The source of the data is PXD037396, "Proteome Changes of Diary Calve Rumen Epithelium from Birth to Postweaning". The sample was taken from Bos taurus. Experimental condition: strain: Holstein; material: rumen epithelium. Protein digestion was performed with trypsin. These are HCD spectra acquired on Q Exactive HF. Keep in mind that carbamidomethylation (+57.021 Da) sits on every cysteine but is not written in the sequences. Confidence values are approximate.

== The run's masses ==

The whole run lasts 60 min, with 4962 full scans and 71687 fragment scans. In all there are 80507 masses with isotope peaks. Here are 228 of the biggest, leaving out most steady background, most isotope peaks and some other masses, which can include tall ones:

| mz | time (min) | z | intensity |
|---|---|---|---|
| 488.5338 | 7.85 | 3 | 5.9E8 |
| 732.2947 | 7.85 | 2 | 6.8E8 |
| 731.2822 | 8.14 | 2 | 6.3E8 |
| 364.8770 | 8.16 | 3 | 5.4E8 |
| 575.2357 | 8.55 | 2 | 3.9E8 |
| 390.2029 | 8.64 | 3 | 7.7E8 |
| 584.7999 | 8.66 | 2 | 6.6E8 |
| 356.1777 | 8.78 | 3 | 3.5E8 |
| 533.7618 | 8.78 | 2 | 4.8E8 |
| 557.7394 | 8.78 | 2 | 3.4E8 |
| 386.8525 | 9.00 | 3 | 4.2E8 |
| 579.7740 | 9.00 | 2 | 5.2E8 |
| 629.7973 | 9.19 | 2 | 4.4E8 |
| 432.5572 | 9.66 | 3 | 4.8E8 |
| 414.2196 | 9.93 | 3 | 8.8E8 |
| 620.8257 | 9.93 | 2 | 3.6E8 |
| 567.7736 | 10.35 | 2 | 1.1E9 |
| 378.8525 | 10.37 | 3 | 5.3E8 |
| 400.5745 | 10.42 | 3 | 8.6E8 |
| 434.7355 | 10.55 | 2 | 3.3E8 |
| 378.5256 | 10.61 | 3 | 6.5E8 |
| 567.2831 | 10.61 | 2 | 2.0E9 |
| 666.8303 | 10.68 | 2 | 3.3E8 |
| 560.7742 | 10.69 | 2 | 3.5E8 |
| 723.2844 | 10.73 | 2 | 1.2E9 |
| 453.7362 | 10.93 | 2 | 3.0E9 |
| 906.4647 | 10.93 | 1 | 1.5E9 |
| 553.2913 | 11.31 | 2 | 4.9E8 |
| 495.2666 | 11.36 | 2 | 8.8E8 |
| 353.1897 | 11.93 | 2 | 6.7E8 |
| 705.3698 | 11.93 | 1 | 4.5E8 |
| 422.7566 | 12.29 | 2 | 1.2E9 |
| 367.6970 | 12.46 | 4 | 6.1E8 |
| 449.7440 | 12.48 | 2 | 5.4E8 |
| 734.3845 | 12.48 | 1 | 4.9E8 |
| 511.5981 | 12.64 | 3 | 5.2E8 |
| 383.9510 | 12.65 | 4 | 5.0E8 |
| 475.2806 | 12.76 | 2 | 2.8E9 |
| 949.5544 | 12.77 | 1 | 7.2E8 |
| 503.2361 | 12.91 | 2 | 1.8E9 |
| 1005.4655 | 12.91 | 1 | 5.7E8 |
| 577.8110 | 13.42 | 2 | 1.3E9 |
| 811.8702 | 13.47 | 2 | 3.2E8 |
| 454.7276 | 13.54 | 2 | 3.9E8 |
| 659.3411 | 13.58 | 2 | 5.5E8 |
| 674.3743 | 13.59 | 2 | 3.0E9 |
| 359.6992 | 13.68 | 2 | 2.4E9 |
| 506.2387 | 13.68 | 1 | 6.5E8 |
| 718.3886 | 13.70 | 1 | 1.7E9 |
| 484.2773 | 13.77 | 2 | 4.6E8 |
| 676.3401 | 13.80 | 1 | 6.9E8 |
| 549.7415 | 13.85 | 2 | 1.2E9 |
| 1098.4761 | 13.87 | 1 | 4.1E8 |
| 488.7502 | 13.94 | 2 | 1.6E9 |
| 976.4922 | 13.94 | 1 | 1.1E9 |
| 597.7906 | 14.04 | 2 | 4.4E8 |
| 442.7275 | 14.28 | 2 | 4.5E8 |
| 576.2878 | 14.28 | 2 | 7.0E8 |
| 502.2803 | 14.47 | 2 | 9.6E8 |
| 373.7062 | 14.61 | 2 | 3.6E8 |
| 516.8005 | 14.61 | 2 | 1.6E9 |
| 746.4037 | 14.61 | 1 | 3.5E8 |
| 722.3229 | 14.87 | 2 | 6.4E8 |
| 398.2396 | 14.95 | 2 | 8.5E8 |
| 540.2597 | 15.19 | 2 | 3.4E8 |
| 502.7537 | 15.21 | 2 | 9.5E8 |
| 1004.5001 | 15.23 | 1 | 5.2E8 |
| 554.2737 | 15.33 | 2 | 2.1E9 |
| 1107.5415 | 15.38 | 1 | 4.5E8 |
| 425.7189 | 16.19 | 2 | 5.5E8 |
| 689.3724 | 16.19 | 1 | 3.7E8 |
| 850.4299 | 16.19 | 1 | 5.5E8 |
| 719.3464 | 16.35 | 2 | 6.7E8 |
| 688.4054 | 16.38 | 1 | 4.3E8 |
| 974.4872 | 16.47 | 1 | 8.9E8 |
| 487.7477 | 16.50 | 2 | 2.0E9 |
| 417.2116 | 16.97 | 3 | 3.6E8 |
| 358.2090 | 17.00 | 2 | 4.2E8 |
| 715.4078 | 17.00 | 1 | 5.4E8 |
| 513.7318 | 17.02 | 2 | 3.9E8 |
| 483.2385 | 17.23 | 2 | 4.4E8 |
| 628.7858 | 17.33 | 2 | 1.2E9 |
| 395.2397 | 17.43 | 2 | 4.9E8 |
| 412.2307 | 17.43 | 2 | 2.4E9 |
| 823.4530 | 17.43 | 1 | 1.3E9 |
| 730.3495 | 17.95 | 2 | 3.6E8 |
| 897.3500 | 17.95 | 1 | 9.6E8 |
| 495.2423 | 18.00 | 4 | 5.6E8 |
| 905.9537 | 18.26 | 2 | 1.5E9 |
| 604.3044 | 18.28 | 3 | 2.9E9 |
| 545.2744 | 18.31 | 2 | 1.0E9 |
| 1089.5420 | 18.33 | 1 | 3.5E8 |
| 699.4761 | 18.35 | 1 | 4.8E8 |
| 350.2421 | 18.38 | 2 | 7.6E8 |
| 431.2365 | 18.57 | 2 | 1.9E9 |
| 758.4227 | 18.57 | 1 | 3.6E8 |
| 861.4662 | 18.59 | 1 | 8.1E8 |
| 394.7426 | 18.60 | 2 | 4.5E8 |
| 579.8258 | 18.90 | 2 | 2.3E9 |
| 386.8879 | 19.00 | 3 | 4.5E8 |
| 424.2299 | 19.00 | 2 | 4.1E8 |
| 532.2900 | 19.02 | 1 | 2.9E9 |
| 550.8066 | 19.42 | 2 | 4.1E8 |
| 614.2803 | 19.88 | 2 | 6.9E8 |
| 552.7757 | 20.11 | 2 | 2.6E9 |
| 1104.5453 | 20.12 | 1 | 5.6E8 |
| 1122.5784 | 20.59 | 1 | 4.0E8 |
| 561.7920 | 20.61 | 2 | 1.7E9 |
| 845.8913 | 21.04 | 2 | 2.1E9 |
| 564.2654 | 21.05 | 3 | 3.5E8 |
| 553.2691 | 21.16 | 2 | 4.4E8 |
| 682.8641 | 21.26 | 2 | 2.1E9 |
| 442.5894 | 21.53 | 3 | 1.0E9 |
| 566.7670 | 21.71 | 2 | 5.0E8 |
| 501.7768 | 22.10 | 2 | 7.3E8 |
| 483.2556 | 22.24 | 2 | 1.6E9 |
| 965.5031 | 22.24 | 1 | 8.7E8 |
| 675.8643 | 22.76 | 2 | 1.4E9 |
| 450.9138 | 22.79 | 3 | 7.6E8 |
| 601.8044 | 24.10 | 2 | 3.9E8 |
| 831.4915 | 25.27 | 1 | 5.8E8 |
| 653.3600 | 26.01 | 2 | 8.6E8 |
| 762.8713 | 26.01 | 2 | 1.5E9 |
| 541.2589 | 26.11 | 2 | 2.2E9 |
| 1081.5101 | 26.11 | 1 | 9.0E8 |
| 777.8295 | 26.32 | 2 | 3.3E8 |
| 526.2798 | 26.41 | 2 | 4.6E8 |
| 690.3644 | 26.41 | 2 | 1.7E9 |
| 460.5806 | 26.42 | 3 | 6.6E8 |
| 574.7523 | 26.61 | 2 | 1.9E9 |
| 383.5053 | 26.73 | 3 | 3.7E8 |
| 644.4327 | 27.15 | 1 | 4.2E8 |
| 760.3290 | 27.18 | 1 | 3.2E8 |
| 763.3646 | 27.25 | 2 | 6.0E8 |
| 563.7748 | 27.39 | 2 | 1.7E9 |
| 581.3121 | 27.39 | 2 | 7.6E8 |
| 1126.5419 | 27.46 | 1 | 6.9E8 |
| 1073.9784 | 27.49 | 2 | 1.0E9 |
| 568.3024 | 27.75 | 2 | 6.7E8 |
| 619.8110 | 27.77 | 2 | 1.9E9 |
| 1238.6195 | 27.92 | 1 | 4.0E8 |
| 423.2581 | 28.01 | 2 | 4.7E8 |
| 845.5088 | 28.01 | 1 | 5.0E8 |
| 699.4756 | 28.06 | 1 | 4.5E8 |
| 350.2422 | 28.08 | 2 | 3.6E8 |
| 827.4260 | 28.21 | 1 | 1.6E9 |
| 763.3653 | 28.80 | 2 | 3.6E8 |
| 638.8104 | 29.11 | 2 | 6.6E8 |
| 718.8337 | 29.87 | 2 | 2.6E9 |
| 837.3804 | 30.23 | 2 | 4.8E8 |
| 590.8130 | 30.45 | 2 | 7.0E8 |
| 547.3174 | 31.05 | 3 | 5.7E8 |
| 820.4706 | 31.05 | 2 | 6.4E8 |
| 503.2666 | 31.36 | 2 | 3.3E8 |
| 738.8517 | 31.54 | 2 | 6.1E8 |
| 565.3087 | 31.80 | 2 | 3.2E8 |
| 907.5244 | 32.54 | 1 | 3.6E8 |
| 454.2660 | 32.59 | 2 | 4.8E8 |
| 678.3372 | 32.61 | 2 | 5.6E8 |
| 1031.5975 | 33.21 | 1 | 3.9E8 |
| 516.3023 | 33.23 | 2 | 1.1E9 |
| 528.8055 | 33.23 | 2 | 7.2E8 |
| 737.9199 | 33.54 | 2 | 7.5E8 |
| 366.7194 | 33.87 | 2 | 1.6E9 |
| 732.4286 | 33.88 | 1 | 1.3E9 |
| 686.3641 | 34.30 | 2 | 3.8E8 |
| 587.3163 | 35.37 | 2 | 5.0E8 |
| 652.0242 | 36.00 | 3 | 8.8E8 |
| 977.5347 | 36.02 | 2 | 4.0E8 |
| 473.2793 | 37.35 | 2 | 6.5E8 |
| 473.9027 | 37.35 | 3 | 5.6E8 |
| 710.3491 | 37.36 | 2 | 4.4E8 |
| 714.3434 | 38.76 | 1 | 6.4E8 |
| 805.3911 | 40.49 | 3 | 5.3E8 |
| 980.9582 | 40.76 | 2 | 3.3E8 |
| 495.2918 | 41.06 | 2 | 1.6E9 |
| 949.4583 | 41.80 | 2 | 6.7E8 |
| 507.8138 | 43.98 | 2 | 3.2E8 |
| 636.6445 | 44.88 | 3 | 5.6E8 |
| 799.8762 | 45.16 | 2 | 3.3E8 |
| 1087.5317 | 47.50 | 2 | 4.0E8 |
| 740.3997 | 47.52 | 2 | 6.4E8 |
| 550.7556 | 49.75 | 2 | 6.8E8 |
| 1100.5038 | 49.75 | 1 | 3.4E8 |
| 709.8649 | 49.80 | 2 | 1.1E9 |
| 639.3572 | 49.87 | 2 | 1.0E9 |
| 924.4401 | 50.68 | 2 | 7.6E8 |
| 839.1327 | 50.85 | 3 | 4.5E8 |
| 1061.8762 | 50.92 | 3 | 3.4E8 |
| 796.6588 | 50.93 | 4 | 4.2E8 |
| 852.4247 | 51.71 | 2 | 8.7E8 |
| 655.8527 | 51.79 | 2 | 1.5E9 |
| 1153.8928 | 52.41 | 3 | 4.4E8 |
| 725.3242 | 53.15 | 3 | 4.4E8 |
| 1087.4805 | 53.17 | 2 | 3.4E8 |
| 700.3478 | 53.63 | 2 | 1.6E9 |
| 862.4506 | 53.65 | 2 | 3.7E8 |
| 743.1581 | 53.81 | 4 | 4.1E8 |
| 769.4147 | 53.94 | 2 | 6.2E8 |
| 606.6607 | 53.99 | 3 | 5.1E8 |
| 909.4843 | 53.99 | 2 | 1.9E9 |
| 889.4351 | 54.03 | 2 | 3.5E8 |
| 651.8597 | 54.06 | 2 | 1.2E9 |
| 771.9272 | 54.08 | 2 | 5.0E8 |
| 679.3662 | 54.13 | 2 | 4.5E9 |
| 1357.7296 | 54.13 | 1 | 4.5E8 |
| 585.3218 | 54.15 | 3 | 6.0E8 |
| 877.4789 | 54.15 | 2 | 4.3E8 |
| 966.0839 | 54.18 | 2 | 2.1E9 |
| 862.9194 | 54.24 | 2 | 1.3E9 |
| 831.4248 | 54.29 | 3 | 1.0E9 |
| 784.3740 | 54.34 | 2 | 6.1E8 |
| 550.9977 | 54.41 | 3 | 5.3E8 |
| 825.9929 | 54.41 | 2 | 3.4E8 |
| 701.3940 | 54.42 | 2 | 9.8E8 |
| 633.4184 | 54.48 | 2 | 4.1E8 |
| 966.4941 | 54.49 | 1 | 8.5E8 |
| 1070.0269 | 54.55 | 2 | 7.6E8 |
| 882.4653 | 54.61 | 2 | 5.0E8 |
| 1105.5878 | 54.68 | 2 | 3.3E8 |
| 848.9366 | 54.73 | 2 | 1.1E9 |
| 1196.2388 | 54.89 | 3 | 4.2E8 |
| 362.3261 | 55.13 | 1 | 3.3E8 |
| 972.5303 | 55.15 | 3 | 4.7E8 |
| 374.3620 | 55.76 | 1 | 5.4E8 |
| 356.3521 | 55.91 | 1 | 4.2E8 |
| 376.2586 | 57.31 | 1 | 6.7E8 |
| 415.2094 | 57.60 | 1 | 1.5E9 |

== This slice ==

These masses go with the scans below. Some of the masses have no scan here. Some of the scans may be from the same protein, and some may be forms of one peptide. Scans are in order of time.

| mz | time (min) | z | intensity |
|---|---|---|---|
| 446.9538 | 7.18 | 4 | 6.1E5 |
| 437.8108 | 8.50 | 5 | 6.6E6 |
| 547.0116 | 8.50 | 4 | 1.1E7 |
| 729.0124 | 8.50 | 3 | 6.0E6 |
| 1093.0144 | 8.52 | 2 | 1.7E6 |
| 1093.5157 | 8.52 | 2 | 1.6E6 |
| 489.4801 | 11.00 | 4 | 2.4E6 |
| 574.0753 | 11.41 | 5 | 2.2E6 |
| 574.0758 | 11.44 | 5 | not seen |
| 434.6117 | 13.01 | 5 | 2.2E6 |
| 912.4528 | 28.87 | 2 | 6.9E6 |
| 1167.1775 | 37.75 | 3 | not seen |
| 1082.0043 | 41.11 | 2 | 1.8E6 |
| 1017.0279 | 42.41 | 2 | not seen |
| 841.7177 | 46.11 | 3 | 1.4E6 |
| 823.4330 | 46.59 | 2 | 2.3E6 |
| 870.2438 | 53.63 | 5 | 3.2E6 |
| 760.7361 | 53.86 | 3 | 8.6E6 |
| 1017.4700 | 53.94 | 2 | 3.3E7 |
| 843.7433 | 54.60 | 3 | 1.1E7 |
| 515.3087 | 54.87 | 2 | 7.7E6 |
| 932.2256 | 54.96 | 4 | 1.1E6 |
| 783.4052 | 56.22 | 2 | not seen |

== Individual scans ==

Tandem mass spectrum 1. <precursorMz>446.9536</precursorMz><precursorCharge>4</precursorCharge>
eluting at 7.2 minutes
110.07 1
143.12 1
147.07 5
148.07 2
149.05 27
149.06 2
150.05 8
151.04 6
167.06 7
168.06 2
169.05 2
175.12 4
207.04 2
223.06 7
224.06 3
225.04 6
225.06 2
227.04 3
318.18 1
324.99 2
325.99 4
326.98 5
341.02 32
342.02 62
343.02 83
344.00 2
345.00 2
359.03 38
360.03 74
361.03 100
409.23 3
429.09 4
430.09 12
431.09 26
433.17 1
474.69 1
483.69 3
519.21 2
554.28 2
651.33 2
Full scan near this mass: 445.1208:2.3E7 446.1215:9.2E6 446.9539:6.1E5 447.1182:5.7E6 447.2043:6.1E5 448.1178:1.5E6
Fragment matches: 110.07 is immonium H; 175.12 is y1; 433.17 is b7^2; 474.69 is b8-H2O^2; 483.69 is b8^2; 519.21 is b9^2; 554.28 is y5; 651.33 is y6
Candidate: SHEEMHNTAPPGQGHR (70%); or something else (30%)

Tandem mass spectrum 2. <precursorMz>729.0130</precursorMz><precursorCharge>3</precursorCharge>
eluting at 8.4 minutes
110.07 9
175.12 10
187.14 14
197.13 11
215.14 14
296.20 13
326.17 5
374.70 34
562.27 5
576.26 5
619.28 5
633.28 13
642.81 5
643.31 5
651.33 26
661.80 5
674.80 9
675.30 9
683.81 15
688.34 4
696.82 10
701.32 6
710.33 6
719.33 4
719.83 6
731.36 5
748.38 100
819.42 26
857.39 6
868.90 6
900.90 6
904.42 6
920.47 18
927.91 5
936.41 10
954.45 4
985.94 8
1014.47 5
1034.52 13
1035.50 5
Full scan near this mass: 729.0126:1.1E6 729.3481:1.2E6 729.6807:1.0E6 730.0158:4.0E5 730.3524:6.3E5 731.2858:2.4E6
Fragment matches: 110.07 is immonium H; 175.12 is y1; 187.14 is a2; 197.13 is b2-H2O; 215.14 is b2; 296.20 is b3-H2O; 326.17 is y6^2; 374.70 is y7^2; 576.26 is b10^2; 633.28 is b11^2; 651.33 is y6; 674.80 is b12-H2O^2; 675.30 is b12-NH3^2; 683.81 is b12^2; 719.33 is b13^2; 719.83 is b13^2 13C; 731.36 is y7-NH3; 748.38 is y7; 819.42 is y8; 857.39 is y15^2; 868.90 is y16-CH4SO^2; 900.90 is y16^2; 920.47 is y9; 927.91 is y17-NH3^2; 936.41 is y17^2; 985.94 is y18^2; 1014.47 is b9; 1034.52 is y10
Candidate: LTVASHEEM[Oxidation]HNTAPPGQGHR (99%)

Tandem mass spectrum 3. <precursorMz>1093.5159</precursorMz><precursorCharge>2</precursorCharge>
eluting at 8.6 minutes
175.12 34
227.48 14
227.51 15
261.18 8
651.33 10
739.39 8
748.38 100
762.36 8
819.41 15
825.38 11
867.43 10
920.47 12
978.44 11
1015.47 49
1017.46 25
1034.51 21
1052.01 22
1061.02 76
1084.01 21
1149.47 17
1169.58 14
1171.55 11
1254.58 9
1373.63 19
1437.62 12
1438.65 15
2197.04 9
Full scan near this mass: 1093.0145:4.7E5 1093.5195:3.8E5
Fragment matches: 175.12 is y1; 651.33 is y6; 748.38 is y7; 819.41 is y8; 867.43 is b8; 920.47 is y9; 1034.51 is y10; 1084.01 is prec-H2O^2; 1171.55 is y11; 1373.63 is b13-CH4SO; 1437.62 is b13
Candidate: LTVASHEEM[Oxidation]HNTAPPGQGHR selected as M+1 (90%)

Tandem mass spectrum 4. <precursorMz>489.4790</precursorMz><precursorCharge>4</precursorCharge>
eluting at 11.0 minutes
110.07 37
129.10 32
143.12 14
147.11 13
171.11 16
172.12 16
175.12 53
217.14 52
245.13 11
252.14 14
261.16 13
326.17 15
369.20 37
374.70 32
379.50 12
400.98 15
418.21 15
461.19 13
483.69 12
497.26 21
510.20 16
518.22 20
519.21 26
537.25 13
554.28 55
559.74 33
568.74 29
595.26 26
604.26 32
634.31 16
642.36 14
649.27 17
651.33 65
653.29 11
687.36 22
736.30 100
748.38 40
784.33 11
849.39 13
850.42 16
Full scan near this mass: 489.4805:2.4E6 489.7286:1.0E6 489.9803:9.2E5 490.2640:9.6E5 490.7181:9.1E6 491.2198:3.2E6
Against scan 2, this peptide measures about 230.13 Da lighter. The peaks in common include that scan's y1, y6, y6^2, y7 and y7^2. Shifted by that mass, divided by the ion's charge: that scan's b9 to 784.33 (b7 here), b11^2 to 518.22 (b9^2 here), b12^2 to 568.74 (b10^2 here), b13^2 to 604.26 (b11^2 here).
Fragment matches: 110.07 is immonium H; 143.12 is a2; 171.11 is b2; 175.12 is y1; 326.17 is y6^2; 369.20 is y3; 374.70 is y7^2; 379.50 is b10^3; 518.22 is b9^2; 537.25 is y5-NH3; 554.28 is y5; 559.74 is b10-H2O^2; 568.74 is b10^2; 595.26 is b11-H2O^2; 604.26 is b11^2; 634.31 is y6-NH3; 651.33 is y6; 653.29 is b6; 748.38 is y7; 784.33 is b7; 849.39 is y15^2
Candidate: VASHEEMHNTAPPGQGHR (99%)

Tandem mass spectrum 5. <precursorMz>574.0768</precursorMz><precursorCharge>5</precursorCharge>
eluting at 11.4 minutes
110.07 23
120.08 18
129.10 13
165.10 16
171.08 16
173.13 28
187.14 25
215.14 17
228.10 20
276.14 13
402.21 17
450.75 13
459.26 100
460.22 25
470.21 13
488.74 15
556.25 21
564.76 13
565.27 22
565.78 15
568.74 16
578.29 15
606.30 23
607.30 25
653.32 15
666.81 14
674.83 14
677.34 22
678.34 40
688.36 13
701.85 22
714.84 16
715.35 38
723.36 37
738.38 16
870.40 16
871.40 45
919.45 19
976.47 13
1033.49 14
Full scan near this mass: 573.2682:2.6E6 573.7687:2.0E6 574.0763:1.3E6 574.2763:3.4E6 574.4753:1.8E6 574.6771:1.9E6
Fragment matches: 110.07 is immonium H; 129.10 is y1-H2O; 187.14 is a2; 215.14 is b2; 578.29 is y6; 666.81 is b12-H2O^2; 674.83 is y13^2; 714.84 is y14-NH3^2; 715.35 is y7; 723.36 is y14^2; 738.38 is b7
Candidate: LTVASHEEMHNTAPPGQGHR[Deamidated]HGPGYGK (35%); or something else (65%)

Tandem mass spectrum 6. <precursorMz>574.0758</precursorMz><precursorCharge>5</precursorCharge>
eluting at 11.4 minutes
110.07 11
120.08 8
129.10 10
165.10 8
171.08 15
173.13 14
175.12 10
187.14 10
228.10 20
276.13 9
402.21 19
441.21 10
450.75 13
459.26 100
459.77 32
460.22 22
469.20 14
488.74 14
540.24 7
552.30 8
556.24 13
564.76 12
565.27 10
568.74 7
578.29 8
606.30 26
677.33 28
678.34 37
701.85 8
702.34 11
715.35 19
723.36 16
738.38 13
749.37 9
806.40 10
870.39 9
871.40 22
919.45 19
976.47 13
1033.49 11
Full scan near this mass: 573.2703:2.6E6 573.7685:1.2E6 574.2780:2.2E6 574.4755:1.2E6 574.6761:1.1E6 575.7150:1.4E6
Fragment matches: 110.07 is immonium H; 129.10 is y1-H2O; 187.14 is a2; 578.29 is y6; 715.35 is y7; 723.36 is y14^2; 738.38 is b7
Candidate: LTVASHEEMHNTAPPGQGHR[Deamidated]HGPGYGK (35%); or something else (65%)

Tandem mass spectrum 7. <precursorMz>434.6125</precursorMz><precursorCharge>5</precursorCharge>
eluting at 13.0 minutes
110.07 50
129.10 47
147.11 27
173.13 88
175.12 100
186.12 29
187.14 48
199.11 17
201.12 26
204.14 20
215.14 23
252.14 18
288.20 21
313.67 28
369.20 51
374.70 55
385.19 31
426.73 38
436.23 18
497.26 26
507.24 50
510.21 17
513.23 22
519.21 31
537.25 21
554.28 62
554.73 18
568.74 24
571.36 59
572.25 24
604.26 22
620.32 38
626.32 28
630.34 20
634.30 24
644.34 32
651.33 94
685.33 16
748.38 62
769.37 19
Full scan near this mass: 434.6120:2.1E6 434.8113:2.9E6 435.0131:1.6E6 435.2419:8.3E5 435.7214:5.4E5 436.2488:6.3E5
Compared with scan 2, the neutral mass is about 15.99 Da lighter. Recurring here: that scan's b2, y1, y6, y7 and y7^2.
Fragment matches: 110.07 is immonium H; 173.13 is int. TV-CO; 175.12 is y1; 187.14 is a2; 201.12 is int. TV; 215.14 is b2; 252.14 is int. PPG; 369.20 is y3; 374.70 is y7^2; 497.26 is y4; 537.25 is y5-NH3; 554.28 is y5; 634.30 is y6-NH3; 651.33 is y6; 748.38 is y7
Candidate: LTVASHEEMHNTAPPGQGHR (90%)

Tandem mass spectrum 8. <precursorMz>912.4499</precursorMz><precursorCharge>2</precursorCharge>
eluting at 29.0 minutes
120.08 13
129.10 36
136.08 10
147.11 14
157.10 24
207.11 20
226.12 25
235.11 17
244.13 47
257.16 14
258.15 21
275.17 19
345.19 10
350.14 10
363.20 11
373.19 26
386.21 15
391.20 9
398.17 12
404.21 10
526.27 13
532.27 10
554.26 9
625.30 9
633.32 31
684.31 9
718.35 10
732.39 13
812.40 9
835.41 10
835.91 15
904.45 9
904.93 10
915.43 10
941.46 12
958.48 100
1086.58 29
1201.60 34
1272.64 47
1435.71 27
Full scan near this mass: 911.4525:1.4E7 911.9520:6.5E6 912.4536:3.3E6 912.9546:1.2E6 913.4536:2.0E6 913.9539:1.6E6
Fragment matches: nothing assigned
Candidate: unassigned

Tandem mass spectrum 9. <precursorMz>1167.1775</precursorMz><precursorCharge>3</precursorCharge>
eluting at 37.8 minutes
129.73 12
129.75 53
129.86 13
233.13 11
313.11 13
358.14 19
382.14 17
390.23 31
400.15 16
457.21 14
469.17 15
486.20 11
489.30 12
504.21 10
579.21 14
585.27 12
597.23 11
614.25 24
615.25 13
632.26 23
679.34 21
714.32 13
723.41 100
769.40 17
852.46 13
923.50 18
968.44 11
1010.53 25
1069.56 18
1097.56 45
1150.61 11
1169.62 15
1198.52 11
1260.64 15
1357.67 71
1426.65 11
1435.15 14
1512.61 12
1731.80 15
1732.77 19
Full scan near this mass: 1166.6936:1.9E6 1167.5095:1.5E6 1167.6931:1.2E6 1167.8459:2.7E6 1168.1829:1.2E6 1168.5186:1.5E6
Fragment matches: 313.11 is b4; 382.14 is b5-H2O; 390.23 is y4; 400.15 is b5; 469.17 is b6-H2O; 489.30 is y5; 597.23 is b7-H2O; 615.25 is b7; 679.34 is y13^2; 723.41 is y7; 852.46 is y8; 923.50 is y9; 968.44 is y19^2; 1010.53 is y10; 1097.56 is y11; 1198.52 is y23-NH3^2; 1260.64 is y12; 1357.67 is y13; 1731.80 is y17
Candidate: [Gln->pyro-Glu]-QGSGSSQPM[Oxidation]EVQEGYGFGSDDPYSSAEPHVSGVK (90%)

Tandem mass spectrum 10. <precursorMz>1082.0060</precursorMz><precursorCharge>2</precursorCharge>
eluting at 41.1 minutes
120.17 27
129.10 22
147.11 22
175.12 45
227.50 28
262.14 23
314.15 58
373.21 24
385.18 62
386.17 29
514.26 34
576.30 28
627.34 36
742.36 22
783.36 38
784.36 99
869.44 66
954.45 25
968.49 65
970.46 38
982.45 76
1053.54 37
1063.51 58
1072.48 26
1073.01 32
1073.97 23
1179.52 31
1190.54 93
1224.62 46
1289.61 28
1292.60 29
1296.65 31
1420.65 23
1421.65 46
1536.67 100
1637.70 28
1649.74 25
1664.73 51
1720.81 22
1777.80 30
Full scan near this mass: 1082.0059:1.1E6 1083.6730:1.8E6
Fragment matches: 129.10 is y1-H2O; 147.11 is y1; 262.14 is y2; 514.26 is b5; 576.30 is y5; 627.34 is b6; 1073.01 is prec-H2O^2; 1179.52 is y10; 1292.60 is y11; 1421.65 is y12; 1536.67 is y13
Candidate: KNEAAIN[Deamidated]EIMEDLDTNVDK (99%)

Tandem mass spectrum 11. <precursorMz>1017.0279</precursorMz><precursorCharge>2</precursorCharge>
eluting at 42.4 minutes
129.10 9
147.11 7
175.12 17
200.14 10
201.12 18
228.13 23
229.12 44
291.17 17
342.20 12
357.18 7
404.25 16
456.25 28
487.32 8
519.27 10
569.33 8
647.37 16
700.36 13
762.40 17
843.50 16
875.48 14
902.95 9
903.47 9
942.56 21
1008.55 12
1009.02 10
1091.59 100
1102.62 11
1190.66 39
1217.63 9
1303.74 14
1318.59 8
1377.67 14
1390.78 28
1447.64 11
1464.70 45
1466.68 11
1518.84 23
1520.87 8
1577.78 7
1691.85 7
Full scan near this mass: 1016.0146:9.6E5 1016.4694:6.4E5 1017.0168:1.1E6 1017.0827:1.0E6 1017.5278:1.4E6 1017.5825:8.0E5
Fragment matches: 129.10 is y1-H2O; 147.11 is y1; 200.14 is int. LN-CO; 201.12 is a2; 228.13 is int. LN; 229.12 is b2; 291.17 is y3; 342.20 is b3; 357.18 is int. ELN; 404.25 is y4; 456.25 is b4; 519.27 is y5; 569.33 is b5; 647.37 is y6; 762.40 is y7; 875.48 is y8; 902.95 is y16^2; 1102.62 is y10; 1217.63 is y11; 1377.67 is y12; 1464.70 is y13; 1577.78 is y14; 1691.85 is y15
Candidate: VELNISCDNLLDKDIGSK (90%)

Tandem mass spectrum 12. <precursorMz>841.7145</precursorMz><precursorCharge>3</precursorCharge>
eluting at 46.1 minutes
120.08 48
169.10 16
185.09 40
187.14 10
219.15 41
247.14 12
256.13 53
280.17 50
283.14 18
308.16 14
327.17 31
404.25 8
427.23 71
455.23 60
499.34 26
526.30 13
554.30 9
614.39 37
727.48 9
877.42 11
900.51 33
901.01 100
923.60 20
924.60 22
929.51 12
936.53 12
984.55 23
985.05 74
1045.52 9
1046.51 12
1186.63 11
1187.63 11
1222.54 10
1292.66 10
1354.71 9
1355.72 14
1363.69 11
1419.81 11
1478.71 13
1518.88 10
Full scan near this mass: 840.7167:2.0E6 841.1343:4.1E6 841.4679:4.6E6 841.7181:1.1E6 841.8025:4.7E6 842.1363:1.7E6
Fragment matches: 120.08 is immonium F; 185.09 is b2; 256.13 is b3; 327.17 is b4; 427.23 is a6; 455.23 is b6; 499.34 is y4; 929.51 is y8; 1292.66 is y11; 1363.69 is y12; 1478.71 is y13
Candidate: [Acetyl]-AAAAAGDSDSWDADTFSVEDPVRK (90%)

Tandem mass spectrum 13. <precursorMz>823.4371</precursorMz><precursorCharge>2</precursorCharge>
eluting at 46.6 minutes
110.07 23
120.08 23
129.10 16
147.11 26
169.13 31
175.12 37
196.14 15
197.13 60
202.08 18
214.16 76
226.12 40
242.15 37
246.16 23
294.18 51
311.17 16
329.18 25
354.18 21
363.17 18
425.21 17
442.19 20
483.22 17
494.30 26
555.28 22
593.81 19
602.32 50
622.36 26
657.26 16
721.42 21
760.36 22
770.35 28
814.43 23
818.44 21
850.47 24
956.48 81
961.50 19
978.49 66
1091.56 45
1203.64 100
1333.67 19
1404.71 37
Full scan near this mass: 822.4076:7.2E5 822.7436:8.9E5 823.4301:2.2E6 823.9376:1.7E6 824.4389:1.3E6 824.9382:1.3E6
Fragment matches: 120.08 is immonium F; 129.10 is y1-H2O; 147.11 is y1; 202.08 is int. SN; 214.16 is a2; 226.12 is int. PQ; 242.15 is b2; 294.18 is y2; 311.17 is b3-H2O; 329.18 is b3; 354.18 is int. PQQ; 425.21 is b4-H2O; 483.22 is int. PQQE; 494.30 is y4; 593.81 is y10-NH3^2; 602.32 is y10^2; 622.36 is y5; 721.42 is y6; 814.43 is prec-H2O^2; 850.47 is y7; 961.50 is y8-NH3; 1203.64 is y10; 1404.71 is y12
Candidate: QLSNPQQEVQSIFK (99%)
Probably co-isolated: SPQELLCGASLISDR (2+, m/z 823.42): 175.12 is y1; 442.19 is b4; 555.28 is b5; 818.44 is y8; 1091.56 is y10; 1333.67 is y12

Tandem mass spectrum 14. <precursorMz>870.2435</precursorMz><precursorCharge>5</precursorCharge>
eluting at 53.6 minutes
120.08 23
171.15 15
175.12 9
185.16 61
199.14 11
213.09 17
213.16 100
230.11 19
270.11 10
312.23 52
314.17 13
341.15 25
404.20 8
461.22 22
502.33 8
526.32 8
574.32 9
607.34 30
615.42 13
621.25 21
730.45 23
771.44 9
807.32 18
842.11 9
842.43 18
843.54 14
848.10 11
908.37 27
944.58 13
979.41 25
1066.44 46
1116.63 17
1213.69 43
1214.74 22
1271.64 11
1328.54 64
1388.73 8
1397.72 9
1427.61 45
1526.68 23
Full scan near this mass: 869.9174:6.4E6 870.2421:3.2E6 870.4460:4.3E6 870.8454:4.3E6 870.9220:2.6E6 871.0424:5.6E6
Fragment matches: 120.08 is immonium F; 175.12 is y1; 185.16 is a2; 213.16 is b2; 270.11 is int. PGD; 341.15 is int. PDQ; 502.33 is y4; 607.34 is y11^2; 615.42 is y5; 730.45 is y6; 843.54 is y7; 944.58 is y8; 1116.63 is y10; 1213.69 is y11; 1271.64 is b22-H2O^2
Candidate: VLLALFCHEPCRPLHQLATDSTFSPDQPGDTLDLTLIR (60%); or something else (40%)

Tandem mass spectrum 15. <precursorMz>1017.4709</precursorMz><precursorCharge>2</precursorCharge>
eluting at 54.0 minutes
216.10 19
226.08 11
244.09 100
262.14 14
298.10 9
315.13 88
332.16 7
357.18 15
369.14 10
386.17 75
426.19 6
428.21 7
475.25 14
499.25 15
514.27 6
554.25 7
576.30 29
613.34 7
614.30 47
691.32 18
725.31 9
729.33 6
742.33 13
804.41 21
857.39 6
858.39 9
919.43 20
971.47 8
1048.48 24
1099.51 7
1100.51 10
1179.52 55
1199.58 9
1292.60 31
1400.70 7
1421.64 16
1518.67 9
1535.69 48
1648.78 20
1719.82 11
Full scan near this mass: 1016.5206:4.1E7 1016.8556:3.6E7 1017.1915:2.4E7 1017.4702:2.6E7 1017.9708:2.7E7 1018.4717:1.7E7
Against scan 10, this peptide measures about 129.07 Da lighter. Shared peaks include that scan's y2, y5, y10, y11 and y12.
Fragment matches: 216.10 is a2; 226.08 is b2-H2O; 244.09 is b2; 262.14 is y2; 298.10 is b3-NH3; 315.13 is b3; 357.18 is int. INE; 369.14 is b4-NH3; 386.17 is b4; 475.25 is y4; 499.25 is b5; 576.30 is y5; 691.32 is y6; 725.31 is b7-NH3; 742.33 is b7; 804.41 is y7; 919.43 is y8; 1048.48 is y9; 1179.52 is y10; 1292.60 is y11; 1421.64 is y12; 1518.67 is y13-NH3; 1535.69 is y13; 1648.78 is y14; 1719.82 is y15
Candidate: NEAAINEIMEDLDTNVDK (99%)

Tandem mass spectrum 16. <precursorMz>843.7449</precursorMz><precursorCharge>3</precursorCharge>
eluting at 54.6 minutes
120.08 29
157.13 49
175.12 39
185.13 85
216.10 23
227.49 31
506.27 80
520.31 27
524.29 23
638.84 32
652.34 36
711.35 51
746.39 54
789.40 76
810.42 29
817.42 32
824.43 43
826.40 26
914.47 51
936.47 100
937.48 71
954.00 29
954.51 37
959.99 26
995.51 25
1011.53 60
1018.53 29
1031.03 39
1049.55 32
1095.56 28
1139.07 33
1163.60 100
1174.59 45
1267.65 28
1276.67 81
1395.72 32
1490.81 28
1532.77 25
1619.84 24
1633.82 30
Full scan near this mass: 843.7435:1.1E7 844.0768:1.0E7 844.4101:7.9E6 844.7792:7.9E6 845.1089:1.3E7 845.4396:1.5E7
Fragment matches: 120.08 is immonium F; 175.12 is y1; 216.10 is int. SQ; 506.27 is y4-H2O; 524.29 is y4; 638.84 is y10^2; 652.34 is y5; 789.40 is y6; 810.42 is y13^2; 936.47 is y7; 954.00 is y16^2; 954.51 is y16^2 13C; 1018.53 is y17^2; 1049.55 is y8; 1163.60 is y9; 1276.67 is y10; 1490.81 is y12; 1619.84 is y13
Candidate: MSQM[Oxidation]ESSIETIINIFHQYSVR (75%); or M[Oxidation]SQMESSIETIINIFHQYSVR (25%)

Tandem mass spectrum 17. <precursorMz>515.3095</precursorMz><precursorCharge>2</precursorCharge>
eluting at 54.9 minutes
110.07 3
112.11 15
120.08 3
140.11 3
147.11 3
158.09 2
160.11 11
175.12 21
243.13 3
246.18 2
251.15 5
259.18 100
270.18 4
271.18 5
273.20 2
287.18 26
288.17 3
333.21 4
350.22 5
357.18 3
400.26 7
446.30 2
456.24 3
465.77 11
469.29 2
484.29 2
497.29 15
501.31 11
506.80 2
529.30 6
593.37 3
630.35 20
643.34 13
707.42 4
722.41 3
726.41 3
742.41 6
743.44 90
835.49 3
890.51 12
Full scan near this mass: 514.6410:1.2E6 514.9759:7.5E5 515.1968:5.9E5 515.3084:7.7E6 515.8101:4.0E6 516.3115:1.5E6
Fragment matches: 158.09 is y1-NH3; 175.12 is y1; 259.18 is a3; 271.18 is y2-NH3; 287.18 is b3; 357.18 is int. IQD; 400.26 is b4; 456.24 is int. IQDV; 484.29 is y4-H2O; 506.80 is prec-NH3^2; 630.35 is y5; 643.34 is b6; 726.41 is y6-NH3; 742.41 is b7; 743.44 is y6
Candidate: KGTIQDVLR (90%)

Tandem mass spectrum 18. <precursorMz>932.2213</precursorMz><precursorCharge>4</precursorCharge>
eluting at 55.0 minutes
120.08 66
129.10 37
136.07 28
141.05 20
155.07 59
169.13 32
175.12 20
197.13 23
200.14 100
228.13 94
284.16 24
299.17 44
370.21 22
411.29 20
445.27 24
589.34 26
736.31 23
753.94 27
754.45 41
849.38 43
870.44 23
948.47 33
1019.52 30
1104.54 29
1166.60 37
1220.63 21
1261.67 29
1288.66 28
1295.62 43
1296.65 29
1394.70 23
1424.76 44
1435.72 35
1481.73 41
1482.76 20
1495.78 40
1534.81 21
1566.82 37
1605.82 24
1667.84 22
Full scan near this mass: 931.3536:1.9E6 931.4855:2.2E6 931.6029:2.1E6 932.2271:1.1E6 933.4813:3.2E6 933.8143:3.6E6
Fragment matches: 120.08 is immonium F; 175.12 is y1; 589.34 is y5; 870.44 is b8
Candidate: KNEAAINEIMEDLDTNVDKQLSFEEFIMLVAR (60%); or something else (40%)

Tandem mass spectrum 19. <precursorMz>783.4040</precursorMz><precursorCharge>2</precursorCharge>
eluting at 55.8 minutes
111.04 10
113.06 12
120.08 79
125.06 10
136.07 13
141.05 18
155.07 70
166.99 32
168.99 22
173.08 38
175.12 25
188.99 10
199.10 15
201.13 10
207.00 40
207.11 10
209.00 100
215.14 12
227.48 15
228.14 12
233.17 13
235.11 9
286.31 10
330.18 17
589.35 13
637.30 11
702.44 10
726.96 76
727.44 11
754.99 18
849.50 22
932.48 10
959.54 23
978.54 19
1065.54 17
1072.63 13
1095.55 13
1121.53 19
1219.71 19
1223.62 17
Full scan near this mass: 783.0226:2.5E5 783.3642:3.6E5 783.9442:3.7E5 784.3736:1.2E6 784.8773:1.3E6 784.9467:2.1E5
Fragment matches: 120.08 is immonium F; 175.12 is y1; 207.11 is b2-H2O; 589.35 is y5; 702.44 is y6; 849.50 is y7; 978.54 is y8
Candidate: [Gln->pyro-Glu]-QLSFEEFIMLVAR (90%)

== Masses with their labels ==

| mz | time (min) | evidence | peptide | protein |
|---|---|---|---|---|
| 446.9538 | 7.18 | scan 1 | SHEEMHNTAPPGQGHR (uncertain) | S100A9, if the peptide is right |
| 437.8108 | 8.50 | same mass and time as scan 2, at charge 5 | LTVASHEEM[Oxidation]HNTAPPGQGHR | S100A9 |
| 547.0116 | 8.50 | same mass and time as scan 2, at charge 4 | LTVASHEEM[Oxidation]HNTAPPGQGHR | S100A9 |
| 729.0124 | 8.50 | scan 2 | LTVASHEEM[Oxidation]HNTAPPGQGHR | S100A9 |
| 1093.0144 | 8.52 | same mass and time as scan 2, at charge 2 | LTVASHEEM[Oxidation]HNTAPPGQGHR | S100A9 |
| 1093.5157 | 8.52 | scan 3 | LTVASHEEM[Oxidation]HNTAPPGQGHR selected as M+1 | S100A9 |
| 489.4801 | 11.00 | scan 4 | VASHEEMHNTAPPGQGHR | S100A9 |
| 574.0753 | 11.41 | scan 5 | LTVASHEEMHNTAPPGQGHR[Deamidated]HGPGYGK (only a guess) | S100A9, if the peptide is right |
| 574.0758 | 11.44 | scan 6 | LTVASHEEMHNTAPPGQGHR[Deamidated]HGPGYGK (only a guess) | S100A9, if the peptide is right |
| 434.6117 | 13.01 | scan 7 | LTVASHEEMHNTAPPGQGHR | S100A9 |
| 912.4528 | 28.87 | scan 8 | unassigned | - |
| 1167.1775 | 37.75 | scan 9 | [Gln->pyro-Glu]-QGSGSSQPM[Oxidation]EVQEGYGFGSDDPYSSAEPHVSGVK | TRIM28 |
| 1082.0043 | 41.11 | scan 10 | KNEAAIN[Deamidated]EIMEDLDTNVDK | S100A9 |
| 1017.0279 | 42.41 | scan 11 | VELNISCDNLLDKDIGSK | CPNE3 |
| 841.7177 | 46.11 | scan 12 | [Acetyl]-AAAAAGDSDSWDADTFSVEDPVRK | EIF3J |
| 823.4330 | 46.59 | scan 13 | QLSNPQQEVQSIFK | AP2A2 |
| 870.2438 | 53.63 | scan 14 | VLLALFCHEPCRPLHQLATDSTFSPDQPGDTLDLTLIR (uncertain) | TRIM28, if the peptide is right |
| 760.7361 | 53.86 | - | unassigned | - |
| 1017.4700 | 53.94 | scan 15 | NEAAINEIMEDLDTNVDK | S100A9 |
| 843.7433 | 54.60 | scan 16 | MSQM[Oxidation]ESSIETIINIFHQYSVR (site uncertain) | S100A9 |
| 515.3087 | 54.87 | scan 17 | KGTIQDVLR | AP2A2 |
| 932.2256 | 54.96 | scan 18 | KNEAAINEIMEDLDTNVDKQLSFEEFIMLVAR (uncertain) | S100A9, if the peptide is right |
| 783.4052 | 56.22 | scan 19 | [Gln->pyro-Glu]-QLSFEEFIMLVAR | S100A9 |

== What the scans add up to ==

- Scans 2, 3, 4, 7, 10, 15, 16 and 19: 6 peptides of Protein S100-A9 (S100A9, P28783). These scans cover residues 5-25 and 54-105 of its 156 residues. Scans 1, 5, 6 and 18 may belong here too.
- Scans 13 and 17: 2 peptides of AP-2 complex subunit alpha-2 (AP2A2, Q0VCK5). These scans cover residues 556-564 and 842-855 of its 938 residues.